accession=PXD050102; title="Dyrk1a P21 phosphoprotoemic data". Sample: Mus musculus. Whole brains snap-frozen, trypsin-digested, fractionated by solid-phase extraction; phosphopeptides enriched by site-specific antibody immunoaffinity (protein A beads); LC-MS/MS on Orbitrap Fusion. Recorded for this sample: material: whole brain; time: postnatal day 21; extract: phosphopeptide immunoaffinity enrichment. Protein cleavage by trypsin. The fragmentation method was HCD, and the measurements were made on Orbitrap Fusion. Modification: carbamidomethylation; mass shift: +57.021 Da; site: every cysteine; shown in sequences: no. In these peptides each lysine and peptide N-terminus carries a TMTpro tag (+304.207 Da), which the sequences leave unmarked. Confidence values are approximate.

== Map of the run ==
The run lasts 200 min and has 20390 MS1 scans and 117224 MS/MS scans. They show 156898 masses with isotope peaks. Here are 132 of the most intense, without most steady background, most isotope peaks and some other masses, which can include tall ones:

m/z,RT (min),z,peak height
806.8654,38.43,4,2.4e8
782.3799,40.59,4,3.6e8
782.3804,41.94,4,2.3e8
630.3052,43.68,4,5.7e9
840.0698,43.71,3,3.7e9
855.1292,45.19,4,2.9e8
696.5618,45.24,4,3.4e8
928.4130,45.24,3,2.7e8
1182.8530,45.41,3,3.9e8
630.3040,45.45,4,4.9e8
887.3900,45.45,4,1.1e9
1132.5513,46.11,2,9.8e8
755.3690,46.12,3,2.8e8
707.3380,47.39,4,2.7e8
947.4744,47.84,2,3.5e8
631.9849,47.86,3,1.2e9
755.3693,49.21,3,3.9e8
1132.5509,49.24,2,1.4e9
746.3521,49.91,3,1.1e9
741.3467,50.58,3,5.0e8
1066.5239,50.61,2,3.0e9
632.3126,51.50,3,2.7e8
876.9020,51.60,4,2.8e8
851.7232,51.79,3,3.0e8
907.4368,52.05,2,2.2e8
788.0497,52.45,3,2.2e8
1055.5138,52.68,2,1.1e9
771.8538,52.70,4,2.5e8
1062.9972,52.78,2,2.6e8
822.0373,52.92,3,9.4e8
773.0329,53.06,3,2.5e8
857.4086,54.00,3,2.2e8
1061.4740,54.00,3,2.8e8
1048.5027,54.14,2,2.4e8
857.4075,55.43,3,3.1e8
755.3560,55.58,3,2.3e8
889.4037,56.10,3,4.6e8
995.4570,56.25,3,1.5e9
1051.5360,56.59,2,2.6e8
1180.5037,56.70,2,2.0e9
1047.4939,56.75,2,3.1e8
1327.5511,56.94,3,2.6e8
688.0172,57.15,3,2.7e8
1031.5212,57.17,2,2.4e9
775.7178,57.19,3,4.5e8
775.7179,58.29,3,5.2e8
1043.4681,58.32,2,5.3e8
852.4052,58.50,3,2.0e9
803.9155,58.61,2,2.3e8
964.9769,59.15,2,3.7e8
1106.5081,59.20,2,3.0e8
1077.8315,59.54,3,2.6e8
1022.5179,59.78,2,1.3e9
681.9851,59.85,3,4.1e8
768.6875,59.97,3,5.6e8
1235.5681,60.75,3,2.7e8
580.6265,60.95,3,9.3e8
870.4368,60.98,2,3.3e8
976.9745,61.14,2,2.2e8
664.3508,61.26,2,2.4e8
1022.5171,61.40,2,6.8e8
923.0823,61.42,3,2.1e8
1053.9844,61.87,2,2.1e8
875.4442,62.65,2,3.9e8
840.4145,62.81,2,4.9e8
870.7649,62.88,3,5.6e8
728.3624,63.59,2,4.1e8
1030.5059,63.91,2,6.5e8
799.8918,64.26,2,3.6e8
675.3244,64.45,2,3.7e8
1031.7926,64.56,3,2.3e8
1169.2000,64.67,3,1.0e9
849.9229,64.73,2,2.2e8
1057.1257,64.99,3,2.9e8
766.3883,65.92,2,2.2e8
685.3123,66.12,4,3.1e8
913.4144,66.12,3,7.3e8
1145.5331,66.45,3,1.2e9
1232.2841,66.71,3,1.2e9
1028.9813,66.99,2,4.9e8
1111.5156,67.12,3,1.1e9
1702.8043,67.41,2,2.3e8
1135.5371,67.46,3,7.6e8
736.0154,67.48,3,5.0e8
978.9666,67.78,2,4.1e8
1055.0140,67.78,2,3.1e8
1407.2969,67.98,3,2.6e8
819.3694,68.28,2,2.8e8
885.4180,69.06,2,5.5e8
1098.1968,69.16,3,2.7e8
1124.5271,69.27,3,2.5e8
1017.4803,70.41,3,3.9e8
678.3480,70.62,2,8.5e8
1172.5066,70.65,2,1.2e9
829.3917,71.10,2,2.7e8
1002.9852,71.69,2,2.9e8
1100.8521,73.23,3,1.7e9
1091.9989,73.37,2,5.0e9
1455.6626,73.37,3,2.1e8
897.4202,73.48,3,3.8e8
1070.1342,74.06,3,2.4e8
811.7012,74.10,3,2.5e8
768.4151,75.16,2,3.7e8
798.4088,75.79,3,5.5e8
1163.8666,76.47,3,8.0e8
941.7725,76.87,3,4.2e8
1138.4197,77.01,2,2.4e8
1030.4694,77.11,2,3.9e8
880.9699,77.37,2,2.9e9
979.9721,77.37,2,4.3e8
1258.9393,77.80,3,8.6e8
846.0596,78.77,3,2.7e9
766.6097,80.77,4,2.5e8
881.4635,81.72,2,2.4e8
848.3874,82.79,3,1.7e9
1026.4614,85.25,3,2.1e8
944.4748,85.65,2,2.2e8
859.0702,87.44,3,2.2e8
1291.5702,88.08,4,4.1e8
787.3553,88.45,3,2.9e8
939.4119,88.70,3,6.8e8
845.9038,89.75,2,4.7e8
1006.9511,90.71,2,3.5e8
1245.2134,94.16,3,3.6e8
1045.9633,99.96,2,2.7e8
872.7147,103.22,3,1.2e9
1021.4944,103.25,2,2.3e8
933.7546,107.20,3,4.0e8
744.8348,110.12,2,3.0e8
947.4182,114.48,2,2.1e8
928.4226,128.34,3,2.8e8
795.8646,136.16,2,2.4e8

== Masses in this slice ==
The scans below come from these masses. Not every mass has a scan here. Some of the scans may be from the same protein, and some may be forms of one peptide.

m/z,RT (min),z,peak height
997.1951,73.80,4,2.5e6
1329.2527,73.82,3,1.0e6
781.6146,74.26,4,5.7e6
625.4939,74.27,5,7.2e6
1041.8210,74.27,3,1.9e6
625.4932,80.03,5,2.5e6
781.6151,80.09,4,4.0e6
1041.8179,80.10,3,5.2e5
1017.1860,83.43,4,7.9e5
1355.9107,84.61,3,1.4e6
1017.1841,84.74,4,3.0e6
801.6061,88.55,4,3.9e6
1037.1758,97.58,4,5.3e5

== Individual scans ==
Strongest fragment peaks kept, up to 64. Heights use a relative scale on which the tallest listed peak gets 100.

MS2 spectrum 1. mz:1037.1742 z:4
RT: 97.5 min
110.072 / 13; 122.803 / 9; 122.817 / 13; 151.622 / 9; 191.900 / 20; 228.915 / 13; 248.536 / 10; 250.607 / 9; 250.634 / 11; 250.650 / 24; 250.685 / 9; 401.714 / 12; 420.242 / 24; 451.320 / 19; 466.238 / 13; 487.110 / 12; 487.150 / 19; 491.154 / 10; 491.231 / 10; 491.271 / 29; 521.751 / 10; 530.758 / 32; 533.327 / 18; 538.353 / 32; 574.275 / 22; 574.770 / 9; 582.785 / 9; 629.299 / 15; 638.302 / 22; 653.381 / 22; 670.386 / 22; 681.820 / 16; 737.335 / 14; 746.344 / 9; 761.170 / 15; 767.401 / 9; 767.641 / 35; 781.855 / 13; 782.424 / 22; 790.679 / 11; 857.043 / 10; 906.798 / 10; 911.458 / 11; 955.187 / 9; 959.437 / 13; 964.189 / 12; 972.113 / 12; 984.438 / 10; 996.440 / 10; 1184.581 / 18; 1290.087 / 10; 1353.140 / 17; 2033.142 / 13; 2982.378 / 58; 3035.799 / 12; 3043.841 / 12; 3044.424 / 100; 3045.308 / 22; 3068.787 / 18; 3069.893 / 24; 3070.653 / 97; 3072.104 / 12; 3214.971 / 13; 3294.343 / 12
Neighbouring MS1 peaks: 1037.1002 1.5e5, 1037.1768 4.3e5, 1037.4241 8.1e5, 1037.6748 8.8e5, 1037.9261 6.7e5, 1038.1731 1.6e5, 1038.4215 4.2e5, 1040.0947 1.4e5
Annotated peaks: 110.072: immonium H | 420.242: b1 | 451.320: y1 | 466.238: b5(2+) | 521.751: b6-H2O(2+) | 530.758: b6(2+) | 533.327: b2 | 538.353: y2 | 574.275: b7(2+) | 629.299: b8-H2O(2+) | 638.302: b8(2+) | 653.381: y3 | 670.386: b3 | 681.820: b9(2+) | 737.335: b10-H2O(2+) | 746.344: b10(2+) | 781.855: b11(2+) | 782.424: y4 | 1184.581: y8-H3PO4
Match: DLHCTESQSEASTEEGHDS[+79.9663]LS[+79.9663]VGS[+79.9663]FEEDSK
Probability correct: 0.25
Also possible: DLHCTESQSEAS[+79.9663]TEEGHDS[+79.9663]LSVGS[+79.9663]FEEDSK (0.15); DLHCTESQSEAS[+79.9663]TEEGHDSLS[+79.9663]VGS[+79.9663]FEEDSK (0.15); DLHCTESQSEAST[+79.9663]EEGHDS[+79.9663]LSVGS[+79.9663]FEEDSK (0.15)

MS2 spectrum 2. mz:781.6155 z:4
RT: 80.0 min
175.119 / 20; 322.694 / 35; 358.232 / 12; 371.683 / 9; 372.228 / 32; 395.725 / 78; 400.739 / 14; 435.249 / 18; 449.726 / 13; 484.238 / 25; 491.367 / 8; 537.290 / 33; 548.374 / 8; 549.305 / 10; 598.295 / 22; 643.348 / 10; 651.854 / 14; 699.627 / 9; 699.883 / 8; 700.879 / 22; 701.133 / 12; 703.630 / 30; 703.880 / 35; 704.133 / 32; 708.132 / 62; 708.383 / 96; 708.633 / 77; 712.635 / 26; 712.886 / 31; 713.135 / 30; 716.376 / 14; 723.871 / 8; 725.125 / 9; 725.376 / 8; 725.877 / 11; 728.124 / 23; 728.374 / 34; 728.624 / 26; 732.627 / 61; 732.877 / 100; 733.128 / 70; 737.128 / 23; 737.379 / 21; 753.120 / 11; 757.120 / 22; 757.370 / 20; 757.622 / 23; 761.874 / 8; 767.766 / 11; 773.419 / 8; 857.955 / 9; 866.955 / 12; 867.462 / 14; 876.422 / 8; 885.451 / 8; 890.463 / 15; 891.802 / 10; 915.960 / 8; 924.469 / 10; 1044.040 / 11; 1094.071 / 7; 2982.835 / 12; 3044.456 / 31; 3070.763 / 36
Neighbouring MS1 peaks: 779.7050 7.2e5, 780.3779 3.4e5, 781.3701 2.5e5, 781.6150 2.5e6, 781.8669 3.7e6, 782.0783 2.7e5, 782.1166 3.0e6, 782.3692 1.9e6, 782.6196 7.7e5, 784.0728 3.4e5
Annotated peaks: 175.119: y1 | 322.694: b3-H3PO4(2+) | 371.683: b3(2+) | 372.228: b4-H3PO4(2+) | 395.725: y6(2+) | 400.739: b5-H3PO4(2+) | 449.726: b5(2+) | 484.238: b6-H3PO4(2+) | 537.290: y4 | 598.295: b8-H3PO4(2+) | 651.854: y12-H3PO4(2+) | 716.376: y13-H3PO4(2+) | 757.120: precursor-H3PO4(4+) | 757.370: precursor-H3PO4(4+) M+1 | 757.622: precursor-H3PO4(4+) M+2 | 773.419: y6-NH3 | 866.955: y16-H3PO4(2+) | 867.462: y16-H3PO4(2+) M+1 | 924.469: y17-H3PO4(2+)
Match: RNS[+79.9663]VGS[+79.9663]LDSTIEGSVISS[+79.9663]PRPHQR
Probability correct: 0.80
Also possible: none

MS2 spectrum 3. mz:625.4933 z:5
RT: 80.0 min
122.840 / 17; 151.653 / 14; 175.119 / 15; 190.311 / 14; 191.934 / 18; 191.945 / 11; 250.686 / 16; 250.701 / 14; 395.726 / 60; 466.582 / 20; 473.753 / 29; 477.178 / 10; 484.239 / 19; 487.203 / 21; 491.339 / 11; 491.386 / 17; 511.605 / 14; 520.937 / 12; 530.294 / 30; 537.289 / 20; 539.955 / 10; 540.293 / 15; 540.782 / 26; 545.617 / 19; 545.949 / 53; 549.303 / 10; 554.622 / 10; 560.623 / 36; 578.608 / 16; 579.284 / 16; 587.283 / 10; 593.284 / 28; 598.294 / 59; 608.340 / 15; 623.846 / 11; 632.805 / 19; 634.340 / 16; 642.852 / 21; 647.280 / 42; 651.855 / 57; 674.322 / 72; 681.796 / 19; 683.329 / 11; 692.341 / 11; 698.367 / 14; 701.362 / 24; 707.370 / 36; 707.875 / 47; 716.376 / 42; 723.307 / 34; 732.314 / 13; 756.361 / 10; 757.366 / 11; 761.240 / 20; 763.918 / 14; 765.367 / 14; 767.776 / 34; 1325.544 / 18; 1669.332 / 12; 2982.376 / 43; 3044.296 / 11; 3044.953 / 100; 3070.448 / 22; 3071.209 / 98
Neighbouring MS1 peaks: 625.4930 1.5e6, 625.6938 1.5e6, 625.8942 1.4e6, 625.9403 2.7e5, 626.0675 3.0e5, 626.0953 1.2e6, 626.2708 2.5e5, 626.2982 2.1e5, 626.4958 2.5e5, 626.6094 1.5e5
Annotated peaks: 175.119: y1 | 395.726: y6(2+) | 473.753: y8-H3PO4(2+) | 484.239: b6-H3PO4(2+) | 530.294: y9-H3PO4(2+) | 537.289: y4 | 540.782: b7-H3PO4(2+) | 579.284: y9(2+) | 598.294: b8-H3PO4(2+) | 647.280: b8(2+) | 651.855: y12-H3PO4(2+) | 681.796: b9-H2O(2+) | 692.341: b10-H3PO4(2+) | 716.376: y13-H3PO4(2+) | 732.314: b10-H2O(2+) | 756.361: y13-H2O(2+) | 765.367: y13(2+)
Match: RNS[+79.9663]VGS[+79.9663]LDSTIEGSVISS[+79.9663]PRPHQR
Probability correct: 0.85
Also possible: none

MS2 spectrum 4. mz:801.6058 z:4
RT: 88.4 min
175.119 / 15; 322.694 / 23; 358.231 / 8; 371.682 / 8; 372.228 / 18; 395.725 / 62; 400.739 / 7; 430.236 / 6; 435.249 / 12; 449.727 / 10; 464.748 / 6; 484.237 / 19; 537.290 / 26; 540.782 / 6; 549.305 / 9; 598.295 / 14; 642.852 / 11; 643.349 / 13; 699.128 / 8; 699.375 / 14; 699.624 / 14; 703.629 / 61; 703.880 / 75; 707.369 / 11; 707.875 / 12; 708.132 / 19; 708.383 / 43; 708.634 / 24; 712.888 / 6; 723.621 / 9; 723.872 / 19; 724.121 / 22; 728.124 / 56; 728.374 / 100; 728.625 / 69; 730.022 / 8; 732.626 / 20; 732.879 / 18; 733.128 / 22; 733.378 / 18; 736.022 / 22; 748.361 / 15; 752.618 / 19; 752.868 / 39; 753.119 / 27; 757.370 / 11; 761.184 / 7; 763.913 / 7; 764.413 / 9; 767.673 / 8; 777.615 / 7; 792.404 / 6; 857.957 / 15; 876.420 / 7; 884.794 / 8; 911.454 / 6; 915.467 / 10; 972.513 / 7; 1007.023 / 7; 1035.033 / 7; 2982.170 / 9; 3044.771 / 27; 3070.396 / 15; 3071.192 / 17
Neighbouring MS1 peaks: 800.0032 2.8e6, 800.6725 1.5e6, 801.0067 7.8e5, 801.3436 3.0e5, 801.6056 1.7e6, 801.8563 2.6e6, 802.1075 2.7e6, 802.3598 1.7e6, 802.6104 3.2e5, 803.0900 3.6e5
Annotated peaks: 175.119: y1 | 322.694: b3-H3PO4(2+) | 371.682: b3(2+) | 372.228: b4-H3PO4(2+) | 395.725: y6(2+) | 400.739: b5-H3PO4(2+) | 430.236: y7-H3PO4(2+) | 449.727: b5(2+) | 484.237: b6-H3PO4(2+) | 537.290: y4 | 540.782: b7-H3PO4(2+) | 598.295: b8-H3PO4(2+)
Match: RNS[+79.9663]VGS[+79.9663]LDSTIEGSVIS[+79.9663]S[+79.9663]PRPHQR
Probability correct: 0.35
Also possible: RNS[+79.9663]VGS[+79.9663]LDSTIEGS[+79.9663]VISS[+79.9663]PRPHQR (0.25); RNS[+79.9663]VGS[+79.9663]LDS[+79.9663]TIEGSVISS[+79.9663]PRPHQR (0.20); RNS[+79.9663]VGS[+79.9663]LDST[+79.9663]IEGSVISS[+79.9663]PRPHQR (0.10)

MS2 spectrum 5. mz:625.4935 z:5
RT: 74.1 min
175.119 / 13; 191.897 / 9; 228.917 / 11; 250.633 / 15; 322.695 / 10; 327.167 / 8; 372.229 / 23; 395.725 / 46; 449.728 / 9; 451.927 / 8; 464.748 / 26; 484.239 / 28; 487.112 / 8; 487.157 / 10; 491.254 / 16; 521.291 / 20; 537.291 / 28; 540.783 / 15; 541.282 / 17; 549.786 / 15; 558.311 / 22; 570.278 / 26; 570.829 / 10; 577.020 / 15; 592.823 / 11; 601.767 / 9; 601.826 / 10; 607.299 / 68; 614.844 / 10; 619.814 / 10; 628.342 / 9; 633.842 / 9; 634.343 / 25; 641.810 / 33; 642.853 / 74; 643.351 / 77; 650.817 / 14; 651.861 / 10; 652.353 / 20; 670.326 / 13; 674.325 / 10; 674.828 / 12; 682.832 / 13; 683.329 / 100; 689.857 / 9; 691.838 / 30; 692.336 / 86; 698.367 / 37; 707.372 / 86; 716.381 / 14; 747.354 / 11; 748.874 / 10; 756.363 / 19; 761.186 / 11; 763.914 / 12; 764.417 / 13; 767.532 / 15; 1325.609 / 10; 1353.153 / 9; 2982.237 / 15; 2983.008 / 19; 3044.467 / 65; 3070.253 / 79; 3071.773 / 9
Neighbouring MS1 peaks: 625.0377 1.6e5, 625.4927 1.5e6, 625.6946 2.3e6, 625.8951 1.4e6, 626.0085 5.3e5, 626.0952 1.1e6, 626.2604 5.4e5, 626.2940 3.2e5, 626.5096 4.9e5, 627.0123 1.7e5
Same precursor as scan 3, but 6 min earlier. A modification may sit on another residue here, which would move the fragments between the two sites. The peaks in common include that scan's y1, y4 and y6(2+).
Annotated peaks: 175.119: y1 | 322.695: b3-H3PO4(2+) | 372.229: b4-H3PO4(2+) | 395.725: y6(2+) | 449.728: b5(2+) | 484.239: b6-H2O(2+) | 537.291: y4 | 540.783: b7-H2O(2+) | 541.282: b7-H2O(2+) M+1 | 549.786: b7(2+) | 558.311: b8-H3PO4(2+) | 570.278: y9-H3PO4(2+) | 601.826: b9-H3PO4(2+) | 607.299: b8(2+) | 619.814: y10-H3PO4(2+) | 641.810: b9-H2O(2+) | 650.817: b9(2+) | 652.353: b10-H3PO4(2+) | 691.838: y12-H3PO4(2+) | 692.336: b10-H2O(2+) | 748.874: b11-H2O(2+) | 756.363: y13-H3PO4(2+)
Match: RNS[+79.9663]VGSLDSTIEGSVIS[+79.9663]S[+79.9663]PRPHQR
Probability correct: 0.90
Also possible: none

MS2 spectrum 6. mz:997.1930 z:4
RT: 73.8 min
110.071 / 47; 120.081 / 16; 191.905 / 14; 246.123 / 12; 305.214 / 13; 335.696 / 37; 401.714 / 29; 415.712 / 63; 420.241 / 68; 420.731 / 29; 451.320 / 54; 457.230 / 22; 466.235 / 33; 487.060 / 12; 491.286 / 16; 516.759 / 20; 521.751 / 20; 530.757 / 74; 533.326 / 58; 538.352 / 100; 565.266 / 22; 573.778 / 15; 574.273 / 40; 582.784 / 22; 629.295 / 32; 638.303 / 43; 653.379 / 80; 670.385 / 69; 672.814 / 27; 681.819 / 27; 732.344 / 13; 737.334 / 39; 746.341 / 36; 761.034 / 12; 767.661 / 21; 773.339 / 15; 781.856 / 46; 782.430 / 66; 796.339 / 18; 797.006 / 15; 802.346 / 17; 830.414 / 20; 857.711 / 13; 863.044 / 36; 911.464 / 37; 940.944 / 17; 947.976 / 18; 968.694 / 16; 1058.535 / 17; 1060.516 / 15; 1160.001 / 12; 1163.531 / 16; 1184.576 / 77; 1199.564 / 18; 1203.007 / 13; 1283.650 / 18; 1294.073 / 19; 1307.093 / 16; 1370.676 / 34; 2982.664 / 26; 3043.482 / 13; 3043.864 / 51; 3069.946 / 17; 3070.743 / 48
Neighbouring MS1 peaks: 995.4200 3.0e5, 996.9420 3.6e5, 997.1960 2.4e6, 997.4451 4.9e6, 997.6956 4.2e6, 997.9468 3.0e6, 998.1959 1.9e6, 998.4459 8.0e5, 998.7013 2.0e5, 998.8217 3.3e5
Annotated peaks: 110.071: immonium H | 120.081: immonium F | 305.214: whole tag | 335.696: b3(2+) | 415.712: b4(2+) | 420.241: b1 | 451.320: y1 | 457.230: b5-H2O(2+) | 466.235: b5(2+) | 521.751: b6-H2O(2+) | 530.757: b6(2+) | 533.326: b2 | 538.352: y2 | 565.266: b7-H2O(2+) | 574.273: b7(2+) | 629.295: b8-H2O(2+) | 638.303: b8(2+) | 653.379: y3 | 670.385: b3 | 672.814: b9-H2O(2+) | 681.819: b9(2+) | 737.334: b10-H2O(2+) | 746.341: b10(2+) | 773.339: b18(3+) | 781.856: b11(2+) | 802.346: b19(3+) | 830.414: b4 | 911.464: y5 | 1058.535: y6 | 1060.516: b6 | 1160.001: y18-H2O(2+) | 1163.531: y19-H3PO4(2+) | 1184.576: y8-H3PO4 | 1203.007: b19(2+) | 1283.650: y9-H3PO4 | 1294.073: b21-H2O(2+) | 1307.093: y22-H3PO4(2+) | 1370.676: y10-H3PO4
Match: DLHCTESQSEASTEEGHDSLSVGS[+79.9663]FEEDSK
Probability correct: 0.98
Also possible: none

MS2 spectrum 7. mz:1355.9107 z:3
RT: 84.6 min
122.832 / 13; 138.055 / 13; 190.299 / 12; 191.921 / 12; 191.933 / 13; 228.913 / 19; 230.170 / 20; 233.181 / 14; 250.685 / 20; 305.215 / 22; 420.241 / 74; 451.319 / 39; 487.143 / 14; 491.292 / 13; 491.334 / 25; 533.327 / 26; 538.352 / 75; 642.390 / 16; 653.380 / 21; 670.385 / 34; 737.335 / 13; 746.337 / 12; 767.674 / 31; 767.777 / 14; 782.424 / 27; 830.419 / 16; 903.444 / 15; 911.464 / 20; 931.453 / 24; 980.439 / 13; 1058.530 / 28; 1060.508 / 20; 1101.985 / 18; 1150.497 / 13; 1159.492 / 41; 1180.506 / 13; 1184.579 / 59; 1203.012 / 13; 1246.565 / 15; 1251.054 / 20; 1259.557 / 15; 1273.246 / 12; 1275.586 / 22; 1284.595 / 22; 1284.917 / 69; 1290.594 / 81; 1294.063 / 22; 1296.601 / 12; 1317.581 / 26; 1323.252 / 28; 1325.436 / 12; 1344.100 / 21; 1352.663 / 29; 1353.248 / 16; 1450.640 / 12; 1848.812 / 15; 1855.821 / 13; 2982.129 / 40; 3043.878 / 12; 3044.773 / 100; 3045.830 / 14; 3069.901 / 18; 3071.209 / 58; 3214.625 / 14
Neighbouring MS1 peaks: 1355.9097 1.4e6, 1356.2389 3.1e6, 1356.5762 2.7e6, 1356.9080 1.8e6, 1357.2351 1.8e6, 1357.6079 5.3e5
Relative to scan 6, the neutral mass is about 79.97 Da heavier. The peaks in common include scan 6's b6, b10(2+), b19(2+), y1, y2, y3, y5 and y6.
Annotated peaks: 305.215: whole tag | 420.241: b1 | 451.319: y1 | 533.327: b2 | 538.352: y2 | 642.390: a3 | 653.380: y3 | 670.385: b3 | 737.335: b10-H2O(2+) | 746.337: b10(2+) | 782.424: y4 | 830.419: b4 | 911.464: y5 | 931.453: b5 | 980.439: y15-H3PO4(2+) | 1058.530: y6 | 1060.508: b6 | 1101.985: b17(2+) | 1150.497: b18-H2O(2+) | 1159.492: b18(2+) | 1184.579: y8-H3PO4 | 1203.012: b19(2+) | 1251.054: b20-NH3(2+) | 1259.557: b20(2+) | 1275.586: b8 | 1294.063: b21-H3PO4(2+) | 1323.252: precursor-H3PO4(3+) | 1450.640: y10-H3PO4
Match: DLHCTESQSEASTEEGHDSLS[+79.9663]VGS[+79.9663]FEEDSK
Probability correct: 0.98
Also possible: none

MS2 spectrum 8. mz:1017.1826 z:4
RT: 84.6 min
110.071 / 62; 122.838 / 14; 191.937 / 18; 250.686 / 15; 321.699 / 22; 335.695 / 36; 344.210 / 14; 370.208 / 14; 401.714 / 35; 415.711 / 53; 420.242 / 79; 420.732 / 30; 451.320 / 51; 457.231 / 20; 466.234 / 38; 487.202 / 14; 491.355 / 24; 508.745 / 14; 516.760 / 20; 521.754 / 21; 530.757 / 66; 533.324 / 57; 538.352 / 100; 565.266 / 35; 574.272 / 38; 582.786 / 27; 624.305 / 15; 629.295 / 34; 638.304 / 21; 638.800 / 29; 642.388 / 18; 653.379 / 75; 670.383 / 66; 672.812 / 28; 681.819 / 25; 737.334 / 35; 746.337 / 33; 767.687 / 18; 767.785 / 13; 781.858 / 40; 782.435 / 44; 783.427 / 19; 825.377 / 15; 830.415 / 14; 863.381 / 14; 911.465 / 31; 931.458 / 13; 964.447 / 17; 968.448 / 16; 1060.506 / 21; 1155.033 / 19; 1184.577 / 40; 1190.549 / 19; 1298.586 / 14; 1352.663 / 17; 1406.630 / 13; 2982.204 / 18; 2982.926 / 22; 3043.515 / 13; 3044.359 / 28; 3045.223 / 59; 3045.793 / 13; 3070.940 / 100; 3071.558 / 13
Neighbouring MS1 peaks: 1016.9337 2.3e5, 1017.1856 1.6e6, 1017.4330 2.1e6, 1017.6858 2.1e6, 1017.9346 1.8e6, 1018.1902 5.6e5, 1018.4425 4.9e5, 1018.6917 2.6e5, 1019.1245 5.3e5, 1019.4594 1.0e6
Annotated peaks: 110.071: immonium H | 335.695: b3(2+) | 415.711: b4(2+) | 420.242: b1 | 451.320: y1 | 457.231: b5-H2O(2+) | 466.234: b5(2+) | 521.754: b6-H2O(2+) | 530.757: b6(2+) | 533.324: b2 | 538.352: y2 | 565.266: b7-H2O(2+) | 574.272: b7(2+) | 629.295: b8-H2O(2+) | 638.304: b8(2+) | 638.800: b8(2+) M+1 | 642.388: a3 | 653.379: y3 | 670.383: b3 | 672.812: b9-H2O(2+) | 681.819: b9(2+) | 737.334: b10-H2O(2+) | 746.337: b10(2+) | 781.858: b11(2+) | 825.377: b12(2+) | 830.415: b4 | 911.465: y5 | 931.458: b5 | 1060.506: b6 | 1184.577: y8-H3PO4
Match: DLHCTESQSEASTEEGHDS[+79.9663]LSVGS[+79.9663]FEEDSK
Probability correct: 0.45
Also possible: DLHCTESQSEASTEEGHDSLS[+79.9663]VGS[+79.9663]FEEDSK (0.35); DLHCTESQSEAST[+79.9663]EEGHDSLSVGS[+79.9663]FEEDSK (0.10)

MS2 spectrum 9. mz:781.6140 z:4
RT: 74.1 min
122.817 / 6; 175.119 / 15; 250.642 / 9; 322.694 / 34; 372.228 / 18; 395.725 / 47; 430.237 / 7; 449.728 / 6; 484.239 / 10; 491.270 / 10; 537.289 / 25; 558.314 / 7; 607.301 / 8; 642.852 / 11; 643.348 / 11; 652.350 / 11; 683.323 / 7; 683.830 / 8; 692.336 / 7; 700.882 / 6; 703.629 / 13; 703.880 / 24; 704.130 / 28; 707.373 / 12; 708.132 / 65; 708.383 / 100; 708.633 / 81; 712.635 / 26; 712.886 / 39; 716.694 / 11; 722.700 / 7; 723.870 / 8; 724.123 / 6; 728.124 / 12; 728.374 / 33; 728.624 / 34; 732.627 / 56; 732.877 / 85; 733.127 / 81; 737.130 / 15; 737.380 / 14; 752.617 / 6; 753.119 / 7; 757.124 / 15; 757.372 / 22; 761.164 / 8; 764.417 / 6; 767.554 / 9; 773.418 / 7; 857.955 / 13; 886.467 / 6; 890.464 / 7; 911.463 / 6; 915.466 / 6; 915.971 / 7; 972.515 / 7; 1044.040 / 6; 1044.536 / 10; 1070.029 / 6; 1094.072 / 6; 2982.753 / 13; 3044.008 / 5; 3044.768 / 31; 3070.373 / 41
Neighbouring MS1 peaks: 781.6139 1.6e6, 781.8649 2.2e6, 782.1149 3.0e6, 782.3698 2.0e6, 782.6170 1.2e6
Annotated peaks: 175.119: y1 | 322.694: b3-H3PO4(2+) | 372.228: b4-H3PO4(2+) | 395.725: y6(2+) | 430.237: y7-H3PO4(2+) | 449.728: b5(2+) | 484.239: b6-H2O(2+) | 537.289: y4 | 558.314: b8-H3PO4(2+) | 607.301: b8(2+) | 692.336: b10-H3PO4(2+) | 757.124: precursor-H3PO4(4+) | 757.372: precursor-H3PO4(4+) M+1 | 773.418: y6-NH3
Match: RNS[+79.9663]VGSLDS[+79.9663]TIEGSVISS[+79.9663]PRPHQR
Probability correct: 0.35
Also possible: RNS[+79.9663]VGSLDST[+79.9663]IEGSVISS[+79.9663]PRPHQR (0.20); RNS[+79.9663]VGSLDSTIEGSVIS[+79.9663]S[+79.9663]PRPHQR (0.15); RNS[+79.9663]VGS[+79.9663]LDSTIEGSVISS[+79.9663]PRPHQR (0.10)

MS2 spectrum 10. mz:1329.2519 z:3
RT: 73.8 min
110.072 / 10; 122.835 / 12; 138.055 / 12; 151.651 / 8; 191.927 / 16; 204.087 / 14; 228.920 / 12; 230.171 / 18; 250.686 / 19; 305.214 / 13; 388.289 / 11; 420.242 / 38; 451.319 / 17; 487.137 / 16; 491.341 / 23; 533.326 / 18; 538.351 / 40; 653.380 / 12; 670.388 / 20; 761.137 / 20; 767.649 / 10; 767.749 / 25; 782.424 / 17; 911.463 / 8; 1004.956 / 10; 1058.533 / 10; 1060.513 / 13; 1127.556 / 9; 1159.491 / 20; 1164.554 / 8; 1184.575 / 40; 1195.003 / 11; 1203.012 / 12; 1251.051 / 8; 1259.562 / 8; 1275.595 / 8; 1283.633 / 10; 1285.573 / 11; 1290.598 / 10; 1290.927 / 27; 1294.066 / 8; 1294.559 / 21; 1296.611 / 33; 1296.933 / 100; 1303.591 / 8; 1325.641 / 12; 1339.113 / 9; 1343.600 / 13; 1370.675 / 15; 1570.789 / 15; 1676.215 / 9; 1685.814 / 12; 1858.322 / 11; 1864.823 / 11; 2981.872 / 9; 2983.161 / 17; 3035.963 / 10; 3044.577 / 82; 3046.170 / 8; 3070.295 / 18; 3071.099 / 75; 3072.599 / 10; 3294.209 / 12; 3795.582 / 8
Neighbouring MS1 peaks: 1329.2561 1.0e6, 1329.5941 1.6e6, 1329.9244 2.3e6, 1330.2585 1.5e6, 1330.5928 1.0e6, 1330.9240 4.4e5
The same neutral mass as scan 6, at another charge and at about the same time. The peaks in common include scan 6's b3, b6, b19(2+), y1, y2, y3, y5 and y6.
Annotated peaks: 110.072: immonium H | 305.214: whole tag | 420.242: b1 | 451.319: y1 | 533.326: b2 | 538.351: y2 | 653.380: y3 | 670.388: b3 | 782.424: y4 | 911.463: y5 | 1004.956: b15(2+) | 1058.533: y6 | 1060.513: b6 | 1127.556: y7-H3PO4 | 1159.491: b18(2+) | 1184.575: y8-H3PO4 | 1203.012: b19(2+) | 1251.051: b20-NH3(2+) | 1259.562: b20(2+) | 1275.595: b8 | 1283.633: y9-H3PO4 | 1294.066: b21-H2O(2+) | 1294.559: b21-NH3(2+) | 1296.611: precursor-H3PO4(3+) | 1343.600: b22-H2O(2+) | 1370.675: y10-H3PO4 | 1570.789: y12-H3PO4 | 1685.814: y13-H3PO4
Match: DLHCTESQSEASTEEGHDSLSVGS[+79.9663]FEEDSK
Probability correct: 0.98
Also possible: none

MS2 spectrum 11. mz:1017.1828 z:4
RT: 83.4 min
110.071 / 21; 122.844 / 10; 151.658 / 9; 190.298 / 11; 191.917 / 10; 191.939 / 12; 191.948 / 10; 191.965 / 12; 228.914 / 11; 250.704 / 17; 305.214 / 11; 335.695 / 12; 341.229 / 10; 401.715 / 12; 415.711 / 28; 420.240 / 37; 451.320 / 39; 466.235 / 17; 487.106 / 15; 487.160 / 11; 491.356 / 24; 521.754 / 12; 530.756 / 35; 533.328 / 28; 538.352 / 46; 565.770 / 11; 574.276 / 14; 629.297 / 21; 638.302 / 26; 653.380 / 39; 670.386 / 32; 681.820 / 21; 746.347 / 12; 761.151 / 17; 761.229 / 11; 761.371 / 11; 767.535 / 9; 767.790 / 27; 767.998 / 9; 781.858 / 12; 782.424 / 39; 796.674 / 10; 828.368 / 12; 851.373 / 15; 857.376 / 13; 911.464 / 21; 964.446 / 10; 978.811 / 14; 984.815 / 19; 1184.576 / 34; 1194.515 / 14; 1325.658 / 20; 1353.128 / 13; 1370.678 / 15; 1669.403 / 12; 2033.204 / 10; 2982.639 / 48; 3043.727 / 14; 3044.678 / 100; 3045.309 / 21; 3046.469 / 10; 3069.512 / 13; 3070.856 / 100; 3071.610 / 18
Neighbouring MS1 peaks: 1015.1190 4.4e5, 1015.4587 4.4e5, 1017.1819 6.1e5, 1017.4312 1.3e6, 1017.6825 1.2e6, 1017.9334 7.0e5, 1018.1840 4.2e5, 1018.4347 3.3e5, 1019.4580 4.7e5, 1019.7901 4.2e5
Annotated peaks: 110.071: immonium H | 305.214: whole tag | 335.695: b3(2+) | 415.711: b4(2+) | 420.240: b1 | 451.320: y1 | 466.235: b5(2+) | 521.754: b6-H2O(2+) | 530.756: b6(2+) | 533.328: b2 | 538.352: y2 | 574.276: b7(2+) | 629.297: b8-H2O(2+) | 638.302: b8(2+) | 653.380: y3 | 670.386: b3 | 681.820: b9(2+) | 746.347: b10(2+) | 781.858: b11(2+) | 782.424: y4 | 911.464: y5 | 1184.576: y8-H3PO4 | 1370.678: y10-H3PO4
Match: DLHCTESQSEASTEEGHDS[+79.9663]LSVGS[+79.9663]FEEDSK
Probability correct: 0.40
Also possible: DLHCTESQSEAS[+79.9663]TEEGHDSLSVGS[+79.9663]FEEDSK (0.30); DLHCTESQSEAST[+79.9663]EEGHDSLSVGS[+79.9663]FEEDSK (0.20)

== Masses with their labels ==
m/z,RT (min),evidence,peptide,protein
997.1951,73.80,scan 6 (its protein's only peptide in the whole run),DLHCTESQSEASTEEGHDSLSVGS[+79.9663]FEEDSK,Hectd1 (rests on one peptide)
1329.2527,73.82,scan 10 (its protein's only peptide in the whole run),DLHCTESQSEASTEEGHDSLSVGS[+79.9663]FEEDSK,Hectd1 (rests on one peptide)
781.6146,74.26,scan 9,RNS[+79.9663]VGSLDS[+79.9663]TIEGSVISS[+79.9663]PRPHQR (only a guess),"Iqsec2, if the peptide is right"
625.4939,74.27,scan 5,RNS[+79.9663]VGSLDSTIEGSVIS[+79.9663]S[+79.9663]PRPHQR,Iqsec2
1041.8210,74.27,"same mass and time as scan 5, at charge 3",RNS[+79.9663]VGSLDSTIEGSVIS[+79.9663]S[+79.9663]PRPHQR,Iqsec2
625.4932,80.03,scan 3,RNS[+79.9663]VGS[+79.9663]LDSTIEGSVISS[+79.9663]PRPHQR,Iqsec2
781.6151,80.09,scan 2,RNS[+79.9663]VGS[+79.9663]LDSTIEGSVISS[+79.9663]PRPHQR (uncertain),"Iqsec2, if the peptide is right"
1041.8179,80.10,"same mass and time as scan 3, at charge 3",RNS[+79.9663]VGS[+79.9663]LDSTIEGSVISS[+79.9663]PRPHQR,Iqsec2
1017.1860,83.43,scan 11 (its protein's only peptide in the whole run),DLHCTESQSEASTEEGHDS[+79.9663]LSVGS[+79.9663]FEEDSK (site uncertain),Hectd1 (rests on one peptide)
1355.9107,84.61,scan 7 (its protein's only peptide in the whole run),DLHCTESQSEASTEEGHDSLS[+79.9663]VGS[+79.9663]FEEDSK,Hectd1 (rests on one peptide)
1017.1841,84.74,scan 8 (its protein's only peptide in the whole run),DLHCTESQSEASTEEGHDS[+79.9663]LSVGS[+79.9663]FEEDSK (site uncertain),Hectd1 (rests on one peptide)
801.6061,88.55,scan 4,RNS[+79.9663]VGS[+79.9663]LDSTIEGSVIS[+79.9663]S[+79.9663]PRPHQR (site uncertain),Iqsec2
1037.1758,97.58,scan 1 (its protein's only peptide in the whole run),DLHCTESQSEASTEEGHDS[+79.9663]LS[+79.9663]VGS[+79.9663]FEEDSK (only a guess),"Hectd1, if the peptide is right (rests on one peptide)"